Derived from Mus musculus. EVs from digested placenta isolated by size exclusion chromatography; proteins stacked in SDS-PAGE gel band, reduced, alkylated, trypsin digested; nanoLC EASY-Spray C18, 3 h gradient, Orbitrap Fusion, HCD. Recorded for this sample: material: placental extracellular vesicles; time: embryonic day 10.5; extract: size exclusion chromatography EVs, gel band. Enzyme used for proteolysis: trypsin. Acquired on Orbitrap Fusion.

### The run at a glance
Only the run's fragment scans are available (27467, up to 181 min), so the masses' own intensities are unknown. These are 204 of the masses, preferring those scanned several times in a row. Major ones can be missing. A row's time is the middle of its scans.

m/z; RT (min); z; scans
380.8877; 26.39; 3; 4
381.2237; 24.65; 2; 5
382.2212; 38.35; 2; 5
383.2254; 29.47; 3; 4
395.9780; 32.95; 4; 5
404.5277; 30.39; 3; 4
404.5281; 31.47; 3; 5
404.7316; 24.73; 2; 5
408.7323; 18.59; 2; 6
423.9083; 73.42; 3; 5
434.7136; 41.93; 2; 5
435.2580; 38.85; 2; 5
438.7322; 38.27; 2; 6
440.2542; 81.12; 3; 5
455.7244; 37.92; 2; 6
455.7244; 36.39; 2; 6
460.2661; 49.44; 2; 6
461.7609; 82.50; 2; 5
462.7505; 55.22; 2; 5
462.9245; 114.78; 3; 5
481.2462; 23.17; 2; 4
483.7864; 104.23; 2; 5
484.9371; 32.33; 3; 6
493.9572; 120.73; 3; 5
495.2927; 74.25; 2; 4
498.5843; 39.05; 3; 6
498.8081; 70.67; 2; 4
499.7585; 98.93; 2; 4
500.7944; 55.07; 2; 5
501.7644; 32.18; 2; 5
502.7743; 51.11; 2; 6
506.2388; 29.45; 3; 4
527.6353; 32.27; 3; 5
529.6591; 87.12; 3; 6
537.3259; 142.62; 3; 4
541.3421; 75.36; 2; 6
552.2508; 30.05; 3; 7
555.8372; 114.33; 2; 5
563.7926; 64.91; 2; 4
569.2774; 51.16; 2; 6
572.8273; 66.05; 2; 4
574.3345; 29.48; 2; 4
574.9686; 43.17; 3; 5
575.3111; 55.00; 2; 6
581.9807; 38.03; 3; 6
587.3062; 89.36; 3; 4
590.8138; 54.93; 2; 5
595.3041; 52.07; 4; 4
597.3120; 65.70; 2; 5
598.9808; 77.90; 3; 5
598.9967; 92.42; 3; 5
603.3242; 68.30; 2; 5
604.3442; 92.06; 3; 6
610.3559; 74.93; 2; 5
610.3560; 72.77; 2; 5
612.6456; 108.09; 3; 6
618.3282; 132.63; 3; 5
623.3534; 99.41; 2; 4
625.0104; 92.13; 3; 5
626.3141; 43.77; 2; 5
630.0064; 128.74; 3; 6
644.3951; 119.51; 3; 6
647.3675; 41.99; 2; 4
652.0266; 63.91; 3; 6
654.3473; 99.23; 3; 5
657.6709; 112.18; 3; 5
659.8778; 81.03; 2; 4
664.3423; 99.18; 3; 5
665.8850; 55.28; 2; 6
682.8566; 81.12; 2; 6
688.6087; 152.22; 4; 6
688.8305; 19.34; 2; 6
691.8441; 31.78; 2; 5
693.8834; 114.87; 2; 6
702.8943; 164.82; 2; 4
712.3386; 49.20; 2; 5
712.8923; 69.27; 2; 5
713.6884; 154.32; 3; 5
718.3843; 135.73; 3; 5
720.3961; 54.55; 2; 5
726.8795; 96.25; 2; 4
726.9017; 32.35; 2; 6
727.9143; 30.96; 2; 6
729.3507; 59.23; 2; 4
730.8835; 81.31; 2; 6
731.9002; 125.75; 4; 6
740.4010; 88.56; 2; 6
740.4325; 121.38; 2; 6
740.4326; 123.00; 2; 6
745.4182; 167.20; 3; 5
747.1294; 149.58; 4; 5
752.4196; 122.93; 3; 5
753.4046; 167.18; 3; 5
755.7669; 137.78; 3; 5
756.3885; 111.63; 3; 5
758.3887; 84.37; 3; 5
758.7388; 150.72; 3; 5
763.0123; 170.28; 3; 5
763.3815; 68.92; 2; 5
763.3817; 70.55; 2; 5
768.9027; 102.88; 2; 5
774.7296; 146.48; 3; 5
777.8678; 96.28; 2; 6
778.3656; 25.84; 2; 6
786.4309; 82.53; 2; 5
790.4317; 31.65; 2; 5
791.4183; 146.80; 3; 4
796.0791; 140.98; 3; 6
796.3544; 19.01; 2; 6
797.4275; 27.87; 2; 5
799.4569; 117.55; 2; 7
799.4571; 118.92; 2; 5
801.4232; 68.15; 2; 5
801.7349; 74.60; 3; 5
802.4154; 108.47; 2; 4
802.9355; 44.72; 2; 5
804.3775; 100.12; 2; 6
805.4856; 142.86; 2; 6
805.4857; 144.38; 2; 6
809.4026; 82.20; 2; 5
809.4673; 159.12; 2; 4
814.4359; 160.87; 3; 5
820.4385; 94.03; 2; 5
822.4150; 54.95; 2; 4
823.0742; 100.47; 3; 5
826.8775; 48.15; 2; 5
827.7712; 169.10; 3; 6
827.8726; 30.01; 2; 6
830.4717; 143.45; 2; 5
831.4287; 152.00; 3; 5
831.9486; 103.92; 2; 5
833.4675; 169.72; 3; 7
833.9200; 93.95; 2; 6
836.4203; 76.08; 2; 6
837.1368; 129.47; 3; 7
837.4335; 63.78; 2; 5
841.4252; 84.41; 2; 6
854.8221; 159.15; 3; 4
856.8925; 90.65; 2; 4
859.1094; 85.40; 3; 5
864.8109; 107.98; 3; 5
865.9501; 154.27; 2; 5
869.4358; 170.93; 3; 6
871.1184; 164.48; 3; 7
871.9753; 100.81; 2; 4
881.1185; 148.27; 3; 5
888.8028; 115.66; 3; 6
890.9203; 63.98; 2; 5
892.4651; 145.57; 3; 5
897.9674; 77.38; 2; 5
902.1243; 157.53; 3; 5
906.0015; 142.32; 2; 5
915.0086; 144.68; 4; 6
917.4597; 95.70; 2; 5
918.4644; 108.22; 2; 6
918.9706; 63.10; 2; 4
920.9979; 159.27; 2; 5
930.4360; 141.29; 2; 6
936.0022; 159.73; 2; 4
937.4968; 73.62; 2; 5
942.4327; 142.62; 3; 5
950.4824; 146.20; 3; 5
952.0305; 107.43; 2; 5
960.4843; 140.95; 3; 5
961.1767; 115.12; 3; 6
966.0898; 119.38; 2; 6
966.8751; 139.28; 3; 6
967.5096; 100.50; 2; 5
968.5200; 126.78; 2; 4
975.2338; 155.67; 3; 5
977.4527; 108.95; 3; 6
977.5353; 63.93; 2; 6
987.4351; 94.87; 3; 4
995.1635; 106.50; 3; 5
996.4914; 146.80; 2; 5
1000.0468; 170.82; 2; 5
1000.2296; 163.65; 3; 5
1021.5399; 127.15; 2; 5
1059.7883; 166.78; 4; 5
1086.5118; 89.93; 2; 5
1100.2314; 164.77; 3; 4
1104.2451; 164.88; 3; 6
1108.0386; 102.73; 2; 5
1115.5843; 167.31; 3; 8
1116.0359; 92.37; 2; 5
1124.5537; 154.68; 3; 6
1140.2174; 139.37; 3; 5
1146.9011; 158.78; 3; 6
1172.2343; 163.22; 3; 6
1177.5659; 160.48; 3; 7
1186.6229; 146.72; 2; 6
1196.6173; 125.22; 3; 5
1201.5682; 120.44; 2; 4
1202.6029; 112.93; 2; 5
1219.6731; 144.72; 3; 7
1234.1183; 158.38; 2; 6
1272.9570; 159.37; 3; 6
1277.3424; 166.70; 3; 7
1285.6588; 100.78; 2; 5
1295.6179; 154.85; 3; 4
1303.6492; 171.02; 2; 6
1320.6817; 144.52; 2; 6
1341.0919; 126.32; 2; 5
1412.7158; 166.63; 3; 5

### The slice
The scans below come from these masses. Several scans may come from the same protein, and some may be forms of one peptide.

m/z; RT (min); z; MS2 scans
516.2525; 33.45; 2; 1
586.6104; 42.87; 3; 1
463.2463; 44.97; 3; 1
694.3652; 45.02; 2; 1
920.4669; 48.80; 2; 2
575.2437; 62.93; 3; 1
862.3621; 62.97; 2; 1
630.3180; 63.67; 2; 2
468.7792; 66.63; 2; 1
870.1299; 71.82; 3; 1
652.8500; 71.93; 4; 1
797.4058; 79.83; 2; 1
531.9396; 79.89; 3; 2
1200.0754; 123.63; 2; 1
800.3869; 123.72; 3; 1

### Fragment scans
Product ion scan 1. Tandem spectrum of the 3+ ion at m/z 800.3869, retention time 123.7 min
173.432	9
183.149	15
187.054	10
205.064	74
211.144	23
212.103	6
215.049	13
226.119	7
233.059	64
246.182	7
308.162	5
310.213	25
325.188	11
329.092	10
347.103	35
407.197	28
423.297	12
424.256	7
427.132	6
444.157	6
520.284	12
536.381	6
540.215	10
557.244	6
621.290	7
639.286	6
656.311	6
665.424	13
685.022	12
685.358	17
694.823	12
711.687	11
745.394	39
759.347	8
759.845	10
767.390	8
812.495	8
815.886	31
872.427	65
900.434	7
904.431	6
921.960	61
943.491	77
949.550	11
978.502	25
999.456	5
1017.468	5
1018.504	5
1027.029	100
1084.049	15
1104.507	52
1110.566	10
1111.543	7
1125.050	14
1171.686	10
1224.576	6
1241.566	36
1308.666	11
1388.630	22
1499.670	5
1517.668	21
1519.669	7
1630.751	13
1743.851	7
What each peak is: y2 at 246.182; y3 at 407.197; y4 at 520.284; y6 at 745.394; y8 at 943.491; y9 at 1104.507; y10 at 1241.566; y10²⁺ at 621.290; y11 at 1388.630; y11²⁺ at 694.823; y12 at 1517.668; y12²⁺ at 759.347; y13 at 1630.751; y13²⁺ at 815.886; y14 at 1743.851; y14²⁺ at 872.427; y15²⁺ at 921.960; y16²⁺ at 978.502; y17²⁺ at 1027.029; y17³⁺ at 685.022; y18²⁺ at 1084.049; b2 at 233.059; b3 at 347.103; b4 at 444.157; b5 at 557.244; b6 at 656.311; y12-H2O at 1499.670; y19-H2O²⁺ at 1110.566; b2-H2O at 215.049; b3-H2O at 329.092; b4-NH3 at 427.132; b5-NH3 at 540.215; b6-NH3 at 639.286; a2 at 205.064; internal-PL-CO at 183.149; internal-PL at 211.144; internal-NP at 212.103; internal-PQ at 226.119; internal-PLV at 310.213; internal-NPL at 325.188; internal-PLVL at 423.297; internal-NPLV at 424.256; internal-PLVLL at 536.381; internal-PLVLLE at 665.424; y17³⁺ isotope at 685.358; y12²⁺ isotope at 759.845
Suggested sequence: C[+58.0055]ANPLVLLEFHC[+58.0055]PTPQIC[+58.0055]VK
Probability correct: 90%
Other possibilities: none close

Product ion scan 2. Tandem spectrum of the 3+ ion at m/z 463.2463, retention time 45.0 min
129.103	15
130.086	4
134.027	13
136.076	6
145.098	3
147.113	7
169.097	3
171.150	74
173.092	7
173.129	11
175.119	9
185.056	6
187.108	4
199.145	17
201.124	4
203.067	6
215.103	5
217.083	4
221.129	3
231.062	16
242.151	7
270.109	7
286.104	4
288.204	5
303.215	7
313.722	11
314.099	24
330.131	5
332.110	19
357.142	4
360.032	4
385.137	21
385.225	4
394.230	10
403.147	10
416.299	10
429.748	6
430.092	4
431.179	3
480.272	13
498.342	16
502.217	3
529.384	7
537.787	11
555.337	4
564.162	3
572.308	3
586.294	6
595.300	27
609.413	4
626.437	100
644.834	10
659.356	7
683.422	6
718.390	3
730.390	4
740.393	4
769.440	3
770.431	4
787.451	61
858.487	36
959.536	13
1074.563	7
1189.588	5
What each peak is: y1 at 147.113; y2 at 303.215; y3 at 416.299; y4 at 529.384; y5 at 626.437; y5²⁺ at 313.722; y6 at 787.451; y6²⁺ at 394.230; y7 at 858.487; y7²⁺ at 429.748; y8 at 959.536; y8²⁺ at 480.272; y9 at 1074.563; y9²⁺ at 537.787; y10 at 1189.588; y10²⁺ at 595.300; y11²⁺ at 644.834; b2 at 199.145; y1-H2O at 129.103; y1-NH3 at 130.086; y5-NH3 at 609.413; y6-NH3 at 770.431; y10-H2O²⁺ at 586.294; a2 at 171.150; internal-TA-CO at 145.098; internal-TA at 173.092; internal-VD-CO at 187.108; internal-DD-CO at 203.067; internal-VD at 215.103; internal-DT at 217.083; internal-DD at 231.062; internal-DDT-H2O at 314.099; internal-VDD at 330.131; internal-DDT at 332.110; internal-DDTA at 403.147; internal-VDDT at 431.179
Suggested sequence: VVDDTAC[+58.0055]PLLRK
Probability correct: 90%
Other possibilities: none close

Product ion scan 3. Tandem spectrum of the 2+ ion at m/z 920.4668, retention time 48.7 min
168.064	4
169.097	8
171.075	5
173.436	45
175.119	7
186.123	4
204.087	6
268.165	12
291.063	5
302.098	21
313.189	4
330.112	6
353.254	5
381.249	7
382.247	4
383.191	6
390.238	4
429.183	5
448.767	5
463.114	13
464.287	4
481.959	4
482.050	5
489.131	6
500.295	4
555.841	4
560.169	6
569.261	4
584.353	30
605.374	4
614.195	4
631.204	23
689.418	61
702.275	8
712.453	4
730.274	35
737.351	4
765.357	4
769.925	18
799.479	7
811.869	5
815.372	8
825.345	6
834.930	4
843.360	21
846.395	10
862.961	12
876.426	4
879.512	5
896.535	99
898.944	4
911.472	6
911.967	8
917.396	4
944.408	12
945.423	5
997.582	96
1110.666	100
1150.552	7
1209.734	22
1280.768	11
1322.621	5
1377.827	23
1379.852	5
What each peak is: y1 at 175.119; y5 at 584.353; y6 at 712.453; y7 at 799.479; y8 at 896.535; y8²⁺ at 448.767; y9 at 997.582; y10 at 1110.666; y10²⁺ at 555.841; y11 at 1209.734; y11²⁺ at 605.374; y12 at 1280.768; y13 at 1377.827; y13²⁺ at 689.418; y14²⁺ at 769.925; y16²⁺ at 862.961; b3 at 302.098; b4 at 463.114; b5 at 560.169; b6 at 631.204; b7 at 730.274; b8 at 843.360; b9 at 944.408; y8-NH3 at 879.512; b8-H2O at 825.345; a7 at 702.275; a8 at 815.372; precursor-H2O²⁺ at 911.472; precursor-NH3²⁺ at 911.967; internal-PA at 169.097; internal-PAV at 268.165; internal-EC[+58.0055] at 291.063; internal-PSK at 313.189; internal-C[+58.0055]PA at 330.112; internal-PAVI at 381.249; internal-C[+58.0055]PAV at 429.183; internal-PAVI isotope at 382.247; b9 isotope at 945.423
Suggested sequence: DGEC[+58.0055]PAVITPSKPLAQR
Probability correct: 90%
Other possibilities: none close

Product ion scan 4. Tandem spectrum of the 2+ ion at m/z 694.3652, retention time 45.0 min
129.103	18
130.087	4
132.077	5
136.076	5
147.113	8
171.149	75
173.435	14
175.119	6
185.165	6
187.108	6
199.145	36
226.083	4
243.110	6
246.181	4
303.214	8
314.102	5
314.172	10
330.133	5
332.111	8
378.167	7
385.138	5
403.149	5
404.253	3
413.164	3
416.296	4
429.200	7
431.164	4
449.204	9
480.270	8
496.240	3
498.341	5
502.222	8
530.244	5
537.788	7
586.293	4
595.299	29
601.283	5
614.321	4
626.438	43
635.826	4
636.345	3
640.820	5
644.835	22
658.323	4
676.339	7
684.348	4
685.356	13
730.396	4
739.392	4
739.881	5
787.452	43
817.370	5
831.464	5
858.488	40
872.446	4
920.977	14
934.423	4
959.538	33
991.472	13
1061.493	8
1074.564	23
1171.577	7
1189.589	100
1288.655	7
Same neutral mass as scan 2, at another charge and at about the same time. The peaks in common include scan 2's y7, y8, y8²⁺, y9, y9²⁺, y10, y10²⁺ and y11²⁺.
What each peak is: y1 at 147.113; y2 at 303.214; y3 at 416.296; y5 at 626.438; y6 at 787.452; y7 at 858.488; y8 at 959.538; y8²⁺ at 480.270; y9 at 1074.564; y9²⁺ at 537.788; y10 at 1189.589; y10²⁺ at 595.299; y11 at 1288.655; y11²⁺ at 644.835; b2 at 199.145; b3 at 314.172; b4 at 429.200; b5 at 530.244; b6 at 601.283; y1-H2O at 129.103; y1-NH3 at 130.087; y10-H2O at 1171.577; y10-H2O²⁺ at 586.293; y11-H2O²⁺ at 635.826; a2 at 171.149; precursor-H2O²⁺ at 685.356; internal-DDT-H2O at 314.102; internal-VDD at 330.133; internal-DDT at 332.111; internal-DDTA at 403.149; internal-TAC[+58.0055]P at 431.164
Suggested sequence: VVDDTAC[+58.0055]PLLRK
Probability correct: 90%
Other possibilities: none close

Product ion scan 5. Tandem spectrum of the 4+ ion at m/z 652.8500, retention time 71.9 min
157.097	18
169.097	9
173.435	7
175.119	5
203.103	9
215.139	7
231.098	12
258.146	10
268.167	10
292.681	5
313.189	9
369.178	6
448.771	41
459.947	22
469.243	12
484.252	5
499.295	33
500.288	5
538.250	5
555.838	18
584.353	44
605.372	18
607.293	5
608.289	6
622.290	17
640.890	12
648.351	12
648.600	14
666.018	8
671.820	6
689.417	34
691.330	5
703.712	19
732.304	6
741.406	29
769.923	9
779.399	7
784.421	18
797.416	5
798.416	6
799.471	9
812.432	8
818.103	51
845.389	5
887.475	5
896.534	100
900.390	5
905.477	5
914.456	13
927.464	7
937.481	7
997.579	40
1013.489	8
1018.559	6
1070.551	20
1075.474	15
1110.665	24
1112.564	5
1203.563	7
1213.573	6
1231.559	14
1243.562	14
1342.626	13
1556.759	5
Compared with scan 3, this peptide measures about 768.45 Da heavier. The peaks in common include scan 3's y8, y8²⁺, y9, y10, y10²⁺, y11²⁺, y13²⁺ and y14²⁺. Moved by the same mass: that scan's b3 to 1070.551 (b10 here), b4 to 1231.559 (b11 here).
What each peak is: y1 at 175.119; y5 at 584.353; y5²⁺ at 292.681; y8 at 896.534; y8²⁺ at 448.771; y9 at 997.579; y9²⁺ at 499.295; y10 at 1110.665; y10²⁺ at 555.838; y11²⁺ at 605.372; y12²⁺ at 640.890; y13²⁺ at 689.417; y13³⁺ at 459.947; y14²⁺ at 769.923; y18³⁺ at 666.018; y19³⁺ at 703.712; y20³⁺ at 741.406; y21³⁺ at 784.421; y22³⁺ at 818.103; b2 at 157.097; b3 at 258.146; b10 at 1070.551; b11 at 1231.559; b4-H2O at 369.178; b13-H2O²⁺ at 691.330; a11 at 1203.563; precursor-H2O⁴⁺ at 648.351; precursor-NH3⁴⁺ at 648.600; internal-PA at 169.097; internal-TE-CO at 203.103; internal-IT at 215.139; internal-TE at 231.098; internal-PAV at 268.167; internal-PSK at 313.189
Suggested sequence: GVTEILRDGEC[+58.0055]PAVITPSKPLAQR
Probability correct: 90%
Other possibilities: none close
Probably co-isolated: KVPEQPPELPQLDSQHL, charge 3, m/z 652.35; its peaks: y4 at 484.252; b8 at 905.477; y8 at 937.481; b9 at 1018.559

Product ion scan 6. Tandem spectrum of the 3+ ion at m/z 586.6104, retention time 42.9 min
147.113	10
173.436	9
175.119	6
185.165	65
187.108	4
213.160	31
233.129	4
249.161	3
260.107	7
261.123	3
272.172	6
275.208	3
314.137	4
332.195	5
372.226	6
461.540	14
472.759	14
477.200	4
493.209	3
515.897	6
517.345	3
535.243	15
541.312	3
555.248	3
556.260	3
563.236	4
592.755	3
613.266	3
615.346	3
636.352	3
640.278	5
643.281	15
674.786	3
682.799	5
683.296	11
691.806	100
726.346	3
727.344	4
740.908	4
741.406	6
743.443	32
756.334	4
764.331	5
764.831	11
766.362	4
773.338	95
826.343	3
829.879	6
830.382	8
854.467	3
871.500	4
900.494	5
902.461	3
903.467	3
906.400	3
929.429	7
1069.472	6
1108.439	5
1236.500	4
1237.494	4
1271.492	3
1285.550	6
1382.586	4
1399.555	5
What each peak is: y1 at 147.113; y3 at 332.195; y4 at 493.209; y5 at 640.278; y7 at 826.343; y9 at 1069.472; y9²⁺ at 535.243; y10²⁺ at 592.755; y11 at 1285.550; y11²⁺ at 643.281; y12²⁺ at 691.806; y12³⁺ at 461.540; y13²⁺ at 773.338; y13³⁺ at 515.897; y14²⁺ at 829.879; b2 at 213.160; y12-H2O²⁺ at 682.799; y12-NH3²⁺ at 683.296; y13-H2O²⁺ at 764.331; y13-NH3²⁺ at 764.831; a2 at 185.165; internal-YP-CO at 233.129; internal-YP at 261.123; internal-PTD at 314.137; internal-YPTD at 477.200; y14²⁺ isotope at 830.382
Suggested sequence: VIYPTDSRGEFC[+58.0055]GQK
Probability correct: 90%
Other possibilities: none close

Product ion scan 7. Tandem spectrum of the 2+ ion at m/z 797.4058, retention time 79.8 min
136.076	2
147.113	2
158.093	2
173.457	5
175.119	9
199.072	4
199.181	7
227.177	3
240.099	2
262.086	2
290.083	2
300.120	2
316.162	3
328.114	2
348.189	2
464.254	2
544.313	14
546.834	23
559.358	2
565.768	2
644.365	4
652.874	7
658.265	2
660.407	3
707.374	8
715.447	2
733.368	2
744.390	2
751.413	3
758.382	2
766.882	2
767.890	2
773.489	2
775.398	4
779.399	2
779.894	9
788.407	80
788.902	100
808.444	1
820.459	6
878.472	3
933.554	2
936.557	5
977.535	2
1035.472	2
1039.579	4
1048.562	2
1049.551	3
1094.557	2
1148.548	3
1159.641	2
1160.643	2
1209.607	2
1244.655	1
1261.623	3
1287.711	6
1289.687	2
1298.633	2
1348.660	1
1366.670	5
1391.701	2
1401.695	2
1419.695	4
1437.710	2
What each peak is: y1 at 175.119; y5 at 559.358; y6 at 660.407; y7 at 773.489; y8 at 936.557; y9²⁺ at 546.834; y11²⁺ at 652.874; b2 at 290.083; b5 at 658.265; b8 at 1035.472; b9 at 1148.548; b10 at 1261.623; b11 at 1348.660; b12 at 1419.695; y1-NH3 at 158.093; y3-NH3 at 316.162; y11-NH3 at 1287.711; y11-NH3²⁺ at 644.365; b9-H2O²⁺ at 565.768; b12-H2O at 1401.695; a2 at 262.086; a12 at 1391.701; precursor-H2O²⁺ at 788.407; precursor-NH3²⁺ at 788.902; internal-LL-CO at 199.181; internal-LL at 227.177; Imm-Y at 136.076
Suggested sequence: QC[+58.0055]PDRYLTLLSAR
Probability correct: 90%
Other possibilities: none close

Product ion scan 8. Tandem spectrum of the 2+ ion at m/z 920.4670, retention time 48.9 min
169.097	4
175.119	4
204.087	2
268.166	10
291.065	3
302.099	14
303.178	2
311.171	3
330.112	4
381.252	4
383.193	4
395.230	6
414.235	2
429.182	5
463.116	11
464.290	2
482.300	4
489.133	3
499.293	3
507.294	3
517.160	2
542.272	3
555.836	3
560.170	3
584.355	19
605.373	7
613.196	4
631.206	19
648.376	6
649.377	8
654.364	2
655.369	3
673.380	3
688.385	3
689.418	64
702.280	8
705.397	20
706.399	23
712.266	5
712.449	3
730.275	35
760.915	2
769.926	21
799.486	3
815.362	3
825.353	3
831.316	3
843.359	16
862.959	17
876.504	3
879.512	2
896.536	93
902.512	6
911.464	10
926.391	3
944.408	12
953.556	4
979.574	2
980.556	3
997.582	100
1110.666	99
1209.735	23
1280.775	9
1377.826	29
Same precursor as scan 3 and at about the same time. Shared peaks include that scan's y10²⁺, y11, y11²⁺, y12, y13, y13²⁺, y14²⁺ and y16²⁺.
What each peak is: y1 at 175.119; y2 at 303.178; y5 at 584.355; y6 at 712.449; y7 at 799.486; y8 at 896.536; y9 at 997.582; y9²⁺ at 499.293; y10 at 1110.666; y10²⁺ at 555.836; y11 at 1209.735; y11²⁺ at 605.373; y12 at 1280.775; y13 at 1377.826; y13²⁺ at 689.418; y14²⁺ at 769.926; y16²⁺ at 862.959; b3 at 302.099; b4 at 463.116; b5 at 560.170; b6 at 631.206; b7 at 730.275; b8 at 843.359; b9 at 944.408; y8-NH3 at 879.512; y9-H2O at 979.574; y9-NH3 at 980.556; y14-H2O²⁺ at 760.915; b6-H2O at 613.196; b7-H2O at 712.266; b8-H2O at 825.353; b9-H2O at 926.391; a7 at 702.280; a8 at 815.362; precursor-H2O²⁺ at 911.464; internal-PA at 169.097; internal-PAV at 268.166; internal-EC[+58.0055] at 291.065; internal-C[+58.0055]PA at 330.112; internal-PAVI at 381.252; internal-TPSK at 414.235; internal-C[+58.0055]PAV at 429.182; internal-PAVIT at 482.300
Suggested sequence: DGEC[+58.0055]PAVITPSKPLAQR
Probability correct: 90%
Other possibilities: none close

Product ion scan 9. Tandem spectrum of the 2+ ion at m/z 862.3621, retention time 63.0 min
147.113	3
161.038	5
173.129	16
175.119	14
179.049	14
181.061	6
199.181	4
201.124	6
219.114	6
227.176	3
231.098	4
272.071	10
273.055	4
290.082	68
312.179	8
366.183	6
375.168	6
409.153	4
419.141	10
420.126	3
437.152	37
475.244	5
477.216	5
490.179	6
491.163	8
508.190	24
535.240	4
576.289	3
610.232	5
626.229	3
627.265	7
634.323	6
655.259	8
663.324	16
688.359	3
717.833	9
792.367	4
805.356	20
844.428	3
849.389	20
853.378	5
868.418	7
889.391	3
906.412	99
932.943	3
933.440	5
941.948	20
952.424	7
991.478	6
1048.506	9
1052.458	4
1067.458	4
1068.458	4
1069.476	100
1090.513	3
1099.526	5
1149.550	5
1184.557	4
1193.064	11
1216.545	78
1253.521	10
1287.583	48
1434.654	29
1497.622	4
What each peak is: y1 at 175.119; y2 at 312.179; y3 at 475.244; y4 at 576.289; y5 at 663.324; y6 at 792.367; y7 at 849.389; y8 at 906.412; y9 at 1069.476; y9²⁺ at 535.240; y10 at 1216.545; y11 at 1287.583; y12 at 1434.654; y12²⁺ at 717.833; b2 at 290.082; b3 at 437.152; b4 at 508.190; b5 at 655.259; y8-NH3 at 889.391; y9-NH3 at 1052.458; b2-H2O at 272.071; b2-NH3 at 273.055; b3-H2O at 419.141; b3-NH3 at 420.126; b4-H2O at 490.179; b4-NH3 at 491.163; a3 at 409.153; a5 at 627.265; internal-FA at 219.114; internal-FAF at 366.183
Suggested sequence: C[+58.0055]QFAFYGGESTYHR
Probability correct: 90%
Other possibilities: none close

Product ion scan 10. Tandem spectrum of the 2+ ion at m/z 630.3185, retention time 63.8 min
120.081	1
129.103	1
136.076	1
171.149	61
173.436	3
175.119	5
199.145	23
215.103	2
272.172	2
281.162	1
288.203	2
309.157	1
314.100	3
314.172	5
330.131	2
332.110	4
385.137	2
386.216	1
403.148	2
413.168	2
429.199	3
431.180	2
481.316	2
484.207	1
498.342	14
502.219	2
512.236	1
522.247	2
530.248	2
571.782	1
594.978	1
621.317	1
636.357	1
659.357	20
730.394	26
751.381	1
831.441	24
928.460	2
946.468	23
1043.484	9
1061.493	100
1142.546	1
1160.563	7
Relative to scan 4, the neutral mass is about 128.09 Da lighter. Recurring here: scan 4's b2, b3, b4 and b5. Moved by the same mass: that scan's y2 to 175.119 (y1 here), y3 to 288.203 (y2 here), y5 to 498.342 (y4 here), y6 to 659.357 (y5 here), y7 to 730.394 (y6 here).
What each peak is: y1 at 175.119; y2 at 288.203; y4 at 498.342; y5 at 659.357; y6 at 730.394; y7 at 831.441; y8 at 946.468; y9 at 1061.493; y10 at 1160.563; b2 at 199.145; b3 at 314.172; b4 at 429.199; b5 at 530.248; y4-NH3 at 481.316; y8-H2O at 928.460; y9-H2O at 1043.484; y9-H2O²⁺ at 522.247; y10-H2O at 1142.546; y10-H2O²⁺ at 571.782; b5-H2O at 512.236; a2 at 171.149; precursor-H2O²⁺ at 621.317; internal-VD at 215.103; internal-DDT-H2O at 314.100; internal-VDD at 330.131; internal-DDT at 332.110; internal-DDTA at 403.148; internal-VDDT at 431.180
Suggested sequence: VVDDTAC[+58.0055]PLLR
Probability correct: 90%
Other possibilities: none close

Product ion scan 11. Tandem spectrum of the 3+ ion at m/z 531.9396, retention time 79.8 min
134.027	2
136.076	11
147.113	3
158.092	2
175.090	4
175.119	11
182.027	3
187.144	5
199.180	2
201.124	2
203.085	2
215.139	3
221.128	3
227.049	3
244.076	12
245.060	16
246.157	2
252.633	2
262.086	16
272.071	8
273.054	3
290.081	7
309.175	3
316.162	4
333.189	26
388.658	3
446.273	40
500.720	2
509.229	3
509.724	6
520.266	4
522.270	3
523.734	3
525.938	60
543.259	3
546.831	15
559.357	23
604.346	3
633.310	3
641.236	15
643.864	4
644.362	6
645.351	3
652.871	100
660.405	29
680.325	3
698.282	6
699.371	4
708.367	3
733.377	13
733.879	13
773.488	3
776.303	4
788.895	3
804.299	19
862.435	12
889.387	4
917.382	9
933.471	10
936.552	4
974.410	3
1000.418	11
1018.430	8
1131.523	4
The same neutral mass as scan 7, in a different charge state and at about the same time. The peaks in common include scan 7's b2, y1, y5, y6, y7, y8, y9²⁺ and y11²⁺.
What each peak is: y1 at 175.119; y2 at 246.157; y3 at 333.189; y4 at 446.273; y5 at 559.357; y6 at 660.405; y7 at 773.488; y8 at 936.552; y9²⁺ at 546.831; y10²⁺ at 604.346; y11²⁺ at 652.871; y12²⁺ at 733.377; b2 at 290.081; y1-NH3 at 158.092; y3-NH3 at 316.162; y11-H2O²⁺ at 643.864; y11-NH3²⁺ at 644.362; b2-H2O at 272.071; b2-NH3 at 273.054; b5-NH3 at 641.236; b6-NH3 at 804.299; b7-NH3 at 917.382; b8-NH3 at 1018.430; b8-H2O²⁺ at 509.229; b8-NH3²⁺ at 509.724; b9-NH3 at 1131.523; a2 at 262.086; precursor-H2O³⁺ at 525.938; internal-LT-CO at 187.144; internal-LS at 201.124; internal-LT at 215.139; Imm-Y at 136.076; y12²⁺ isotope at 733.879
Suggested sequence: QC[+58.0055]PDRYLTLLSAR
Probability correct: 90%
Other possibilities: none close

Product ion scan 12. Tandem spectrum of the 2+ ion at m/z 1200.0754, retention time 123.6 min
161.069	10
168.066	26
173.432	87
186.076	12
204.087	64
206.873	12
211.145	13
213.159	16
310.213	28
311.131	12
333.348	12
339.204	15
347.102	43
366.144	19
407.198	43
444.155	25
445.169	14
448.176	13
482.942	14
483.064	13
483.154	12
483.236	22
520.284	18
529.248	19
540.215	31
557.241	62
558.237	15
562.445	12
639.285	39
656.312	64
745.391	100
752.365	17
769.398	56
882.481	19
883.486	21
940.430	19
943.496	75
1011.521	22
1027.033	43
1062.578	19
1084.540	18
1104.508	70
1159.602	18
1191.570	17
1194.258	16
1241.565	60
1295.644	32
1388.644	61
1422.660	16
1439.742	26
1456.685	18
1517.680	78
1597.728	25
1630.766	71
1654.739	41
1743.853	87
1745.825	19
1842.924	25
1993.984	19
The same neutral mass as scan 1, at another charge and at about the same time. Recurring here: scan 1's y8, y9, y10, y11, y12, y13, y14 and y17²⁺.
What each peak is: y3 at 407.198; y4 at 520.284; y6 at 745.391; y8 at 943.496; y9 at 1104.508; y10 at 1241.565; y11 at 1388.644; y12 at 1517.680; y13 at 1630.766; y14 at 1743.853; y15 at 1842.924; y17²⁺ at 1027.033; b3 at 347.102; b4 at 444.155; b5 at 557.241; b6 at 656.312; b7 at 769.398; b8 at 882.481; b9 at 1011.521; b11 at 1295.644; b12 at 1456.685; b16²⁺ at 940.430; b5-NH3 at 540.215; b6-NH3 at 639.285; b7-NH3 at 752.365; a5 at 529.248; precursor-NH3²⁺ at 1191.570; internal-PL at 211.145; internal-LV at 213.159; internal-PLV at 310.213; internal-PQI at 339.204; b5 isotope at 558.237; b8 isotope at 883.486
Suggested sequence: C[+58.0055]ANPLVLLEFHC[+58.0055]PTPQIC[+58.0055]VK
Probability correct: 90%
Other possibilities: none close

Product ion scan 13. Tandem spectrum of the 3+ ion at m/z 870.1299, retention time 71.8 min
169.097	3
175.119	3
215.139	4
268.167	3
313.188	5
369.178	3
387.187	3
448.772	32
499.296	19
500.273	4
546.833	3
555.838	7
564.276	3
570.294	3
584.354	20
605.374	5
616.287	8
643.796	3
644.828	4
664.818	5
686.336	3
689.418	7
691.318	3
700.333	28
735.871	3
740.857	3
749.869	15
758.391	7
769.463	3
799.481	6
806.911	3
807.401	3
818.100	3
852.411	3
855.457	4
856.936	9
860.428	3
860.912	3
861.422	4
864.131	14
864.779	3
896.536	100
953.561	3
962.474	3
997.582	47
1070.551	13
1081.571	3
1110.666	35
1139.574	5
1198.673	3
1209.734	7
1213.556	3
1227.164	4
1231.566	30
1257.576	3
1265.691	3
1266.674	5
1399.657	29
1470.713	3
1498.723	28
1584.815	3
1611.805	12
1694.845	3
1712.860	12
Same neutral mass as scan 5, in a different charge state and at about the same time. Shared peaks include scan 5's y8²⁺, y9, y9²⁺, y10, y10²⁺, y11²⁺, y13²⁺ and y22³⁺.
What each peak is: y1 at 175.119; y5 at 584.354; y7 at 799.481; y8 at 896.536; y8²⁺ at 448.772; y9 at 997.582; y9²⁺ at 499.296; y10 at 1110.666; y10²⁺ at 555.838; y11 at 1209.734; y11²⁺ at 605.374; y13²⁺ at 689.418; y22³⁺ at 818.100; b4 at 387.187; b5 at 500.273; b7 at 769.463; b10 at 1070.551; b11 at 1231.566; b11²⁺ at 616.287; b12²⁺ at 664.818; b13 at 1399.657; b13²⁺ at 700.333; b14 at 1498.723; b14²⁺ at 749.869; b15 at 1611.805; b16 at 1712.860; b16²⁺ at 856.936; y10-H2O²⁺ at 546.833; b4-H2O at 369.178; b11-H2O at 1213.556; b14-H2O²⁺ at 740.857; b16-H2O at 1694.845; a14 at 1470.713; precursor-H2O³⁺ at 864.131; internal-PA at 169.097; internal-IT at 215.139; internal-PAV at 268.167; internal-PSK at 313.188
Suggested sequence: GVTEILRDGEC[+58.0055]PAVITPSKPLAQR
Probability correct: 90%
Other possibilities: none close

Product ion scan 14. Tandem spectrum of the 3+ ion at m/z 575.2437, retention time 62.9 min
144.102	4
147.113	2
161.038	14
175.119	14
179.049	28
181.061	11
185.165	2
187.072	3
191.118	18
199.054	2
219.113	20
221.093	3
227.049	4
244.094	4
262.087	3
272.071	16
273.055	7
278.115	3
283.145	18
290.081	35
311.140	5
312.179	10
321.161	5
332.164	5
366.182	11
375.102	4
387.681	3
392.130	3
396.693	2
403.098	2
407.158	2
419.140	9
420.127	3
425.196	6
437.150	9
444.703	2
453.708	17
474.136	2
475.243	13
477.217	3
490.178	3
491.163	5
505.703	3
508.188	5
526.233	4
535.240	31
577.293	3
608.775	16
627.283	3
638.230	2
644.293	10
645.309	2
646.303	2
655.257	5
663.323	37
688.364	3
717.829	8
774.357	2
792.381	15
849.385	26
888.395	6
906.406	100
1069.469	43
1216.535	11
Same neutral mass as scan 9, in a different charge state and at about the same time. Shared peaks include that scan's y3, y5, y7, y8, y9, y9²⁺, y10 and y12²⁺.
What each peak is: y1 at 175.119; y2 at 312.179; y3 at 475.243; y5 at 663.323; y5²⁺ at 332.164; y7 at 849.385; y7²⁺ at 425.196; y8 at 906.406; y8²⁺ at 453.708; y9 at 1069.469; y9²⁺ at 535.240; y10 at 1216.535; y10²⁺ at 608.775; y11²⁺ at 644.293; y12²⁺ at 717.829; b2 at 290.081; b3 at 437.150; b4 at 508.188; b5 at 655.257; y5-H2O at 645.309; y6-H2O at 774.357; y6-H2O²⁺ at 387.681; y8-H2O at 888.395; y8-H2O²⁺ at 444.703; y9-H2O²⁺ at 526.233; b2-H2O at 272.071; b2-NH3 at 273.055; b3-H2O at 419.140; b3-NH3 at 420.127; b4-H2O at 490.178; b4-NH3 at 491.163; b5-NH3 at 638.230; a2 at 262.087; internal-GE at 187.072; internal-FA-CO at 191.118; internal-FA at 219.113; internal-YG at 221.093; internal-GGE at 244.094; internal-YGG at 278.115; internal-FY-CO at 283.145; internal-FY at 311.140; internal-FAF at 366.182; internal-YGGE at 407.158; y5-H2O isotope at 646.303
Suggested sequence: C[+58.0055]QFAFYGGESTYHR
Probability correct: 90%
Other possibilities: none close

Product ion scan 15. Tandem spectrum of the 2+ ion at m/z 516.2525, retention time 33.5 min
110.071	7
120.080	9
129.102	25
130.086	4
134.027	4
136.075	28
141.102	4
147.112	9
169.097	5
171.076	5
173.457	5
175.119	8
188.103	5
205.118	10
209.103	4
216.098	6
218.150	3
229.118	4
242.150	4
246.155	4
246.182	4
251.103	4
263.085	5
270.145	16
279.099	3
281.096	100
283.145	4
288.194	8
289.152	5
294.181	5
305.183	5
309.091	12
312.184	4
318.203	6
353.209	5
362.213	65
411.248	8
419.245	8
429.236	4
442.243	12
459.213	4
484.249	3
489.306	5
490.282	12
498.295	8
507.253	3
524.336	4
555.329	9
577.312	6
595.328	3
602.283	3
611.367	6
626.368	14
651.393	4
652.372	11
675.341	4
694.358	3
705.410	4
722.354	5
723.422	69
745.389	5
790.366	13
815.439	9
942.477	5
What each peak is: y1 at 147.112; y3 at 305.183; y4 at 442.243; y5 at 555.329; y6 at 626.368; y7 at 723.422; y7²⁺ at 362.213; b2 at 309.091; y1-H2O at 129.102; y1-NH3 at 130.086; y7-H2O at 705.410; y7-H2O²⁺ at 353.209; a1 at 134.027; a2 at 281.096; precursor-H2O²⁺ at 507.253; internal-PA-CO at 141.102; internal-PA at 169.097; internal-HA at 209.103; internal-PAIH at 419.245; internal-PAIHA at 490.282; internal-PAIHAS at 577.312; Imm-H at 110.071; Imm-F at 120.080
Suggested sequence: C[+58.0055]FPAIHASK
Probability correct: 90%
Other possibilities: none close

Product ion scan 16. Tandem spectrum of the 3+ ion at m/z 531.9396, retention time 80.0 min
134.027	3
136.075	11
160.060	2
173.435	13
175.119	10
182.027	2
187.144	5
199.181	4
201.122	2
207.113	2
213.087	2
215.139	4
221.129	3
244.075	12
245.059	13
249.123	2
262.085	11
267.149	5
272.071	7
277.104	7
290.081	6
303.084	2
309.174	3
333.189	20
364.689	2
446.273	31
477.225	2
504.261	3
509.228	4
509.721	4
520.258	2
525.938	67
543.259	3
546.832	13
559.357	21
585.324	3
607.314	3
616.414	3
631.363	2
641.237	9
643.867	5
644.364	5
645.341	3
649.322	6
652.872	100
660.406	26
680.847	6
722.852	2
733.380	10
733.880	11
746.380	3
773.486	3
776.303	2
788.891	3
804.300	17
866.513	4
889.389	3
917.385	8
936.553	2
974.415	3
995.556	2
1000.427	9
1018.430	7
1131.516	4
The same precursor as scan 11 and at about the same time. Recurring here: that scan's y4, y5, y6, y7, y8, y9²⁺, y11²⁺ and y12²⁺.
What each peak is: y1 at 175.119; y3 at 333.189; y4 at 446.273; y5 at 559.357; y6 at 660.406; y7 at 773.486; y8 at 936.553; y9²⁺ at 546.832; y11²⁺ at 652.872; y12²⁺ at 733.380; b2 at 290.081; y11-H2O²⁺ at 643.867; y11-NH3²⁺ at 644.364; b2-H2O at 272.071; b5-NH3 at 641.237; b6-NH3 at 804.300; b7-NH3 at 917.385; b8-NH3 at 1018.430; b8-H2O²⁺ at 509.228; b8-NH3²⁺ at 509.721; b9-NH3 at 1131.516; a2 at 262.085; precursor-H2O³⁺ at 525.938; internal-LT-CO at 187.144; internal-LS at 201.122; internal-PD at 213.087; internal-LT at 215.139; internal-PDRYL at 645.341; internal-PDRYLT at 746.380; Imm-Y at 136.075; y12²⁺ isotope at 733.880
Suggested sequence: QC[+58.0055]PDRYLTLLSAR
Probability correct: 90%
Other possibilities: none close

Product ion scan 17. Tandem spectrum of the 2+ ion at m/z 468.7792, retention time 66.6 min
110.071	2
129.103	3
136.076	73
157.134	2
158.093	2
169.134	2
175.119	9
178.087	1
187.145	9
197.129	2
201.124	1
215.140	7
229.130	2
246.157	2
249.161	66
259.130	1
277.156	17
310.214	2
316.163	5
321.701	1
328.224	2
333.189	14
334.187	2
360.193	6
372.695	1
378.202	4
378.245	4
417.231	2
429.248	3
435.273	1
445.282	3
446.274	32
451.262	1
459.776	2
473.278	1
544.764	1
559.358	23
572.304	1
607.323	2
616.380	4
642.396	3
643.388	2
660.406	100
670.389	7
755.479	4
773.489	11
Compared with scan 11, the neutral mass is about 657.25 Da lighter. Recurring here: that scan's y1, y2, y3, y4, y5, y6 and y7.
What each peak is: y1 at 175.119; y2 at 246.157; y3 at 333.189; y4 at 446.274; y5 at 559.358; y6 at 660.406; y7 at 773.489; b2 at 277.156; b3 at 378.202; y1-NH3 at 158.093; y2-NH3 at 229.130; y3-NH3 at 316.163; y4-NH3 at 429.248; y6-H2O at 642.396; y6-H2O²⁺ at 321.701; y7-H2O at 755.479; y7-H2O²⁺ at 378.245; b3-H2O at 360.193; b4-H2O at 473.278; a2 at 249.161; precursor-H2O²⁺ at 459.776; internal-LT-CO at 187.145; internal-LT-H2O at 197.129; internal-LS at 201.124; internal-LT at 215.140; internal-LTL-H2O at 310.214; internal-LTL at 328.224; Imm-Y at 136.076; y3 isotope at 334.187; y6-H2O isotope at 643.388
Suggested sequence: YLTLLSAR
Probability correct: 99%
Other possibilities: none close

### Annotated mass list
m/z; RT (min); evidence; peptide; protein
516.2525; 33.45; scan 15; C[+58.0055]FPAIHASK; Slc44a2
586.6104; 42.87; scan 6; VIYPTDSRGEFC[+58.0055]GQK; Slc44a2
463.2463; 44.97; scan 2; VVDDTAC[+58.0055]PLLRK; Slc44a2
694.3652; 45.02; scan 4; VVDDTAC[+58.0055]PLLRK; Slc44a2
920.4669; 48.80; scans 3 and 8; DGEC[+58.0055]PAVITPSKPLAQR; Slc44a2
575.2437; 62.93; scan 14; C[+58.0055]QFAFYGGESTYHR; Slc44a2
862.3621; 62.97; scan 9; C[+58.0055]QFAFYGGESTYHR; Slc44a2
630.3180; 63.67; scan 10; VVDDTAC[+58.0055]PLLR; Slc44a2
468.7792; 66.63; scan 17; YLTLLSAR; Slc44a2
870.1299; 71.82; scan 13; GVTEILRDGEC[+58.0055]PAVITPSKPLAQR; Slc44a2
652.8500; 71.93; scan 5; GVTEILRDGEC[+58.0055]PAVITPSKPLAQR; Slc44a2
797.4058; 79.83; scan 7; QC[+58.0055]PDRYLTLLSAR; Slc44a2
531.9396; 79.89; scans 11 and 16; QC[+58.0055]PDRYLTLLSAR; Slc44a2
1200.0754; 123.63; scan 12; C[+58.0055]ANPLVLLEFHC[+58.0055]PTPQIC[+58.0055]VK; Slc44a2
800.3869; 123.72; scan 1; C[+58.0055]ANPLVLLEFHC[+58.0055]PTPQIC[+58.0055]VK; Slc44a2

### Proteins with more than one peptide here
- Scans 1, 2, 3, 4, 5, 6, 7, 8, 9, 10, 11, 12, 13, 14, 15, 16 and 17: 10 peptides of Choline transporter-like protein 2 (Slc44a2, Q8BY89). These scans cover residues 63-77, 95-127, 148-180, 395-406 and 427-440 of its 706 residues.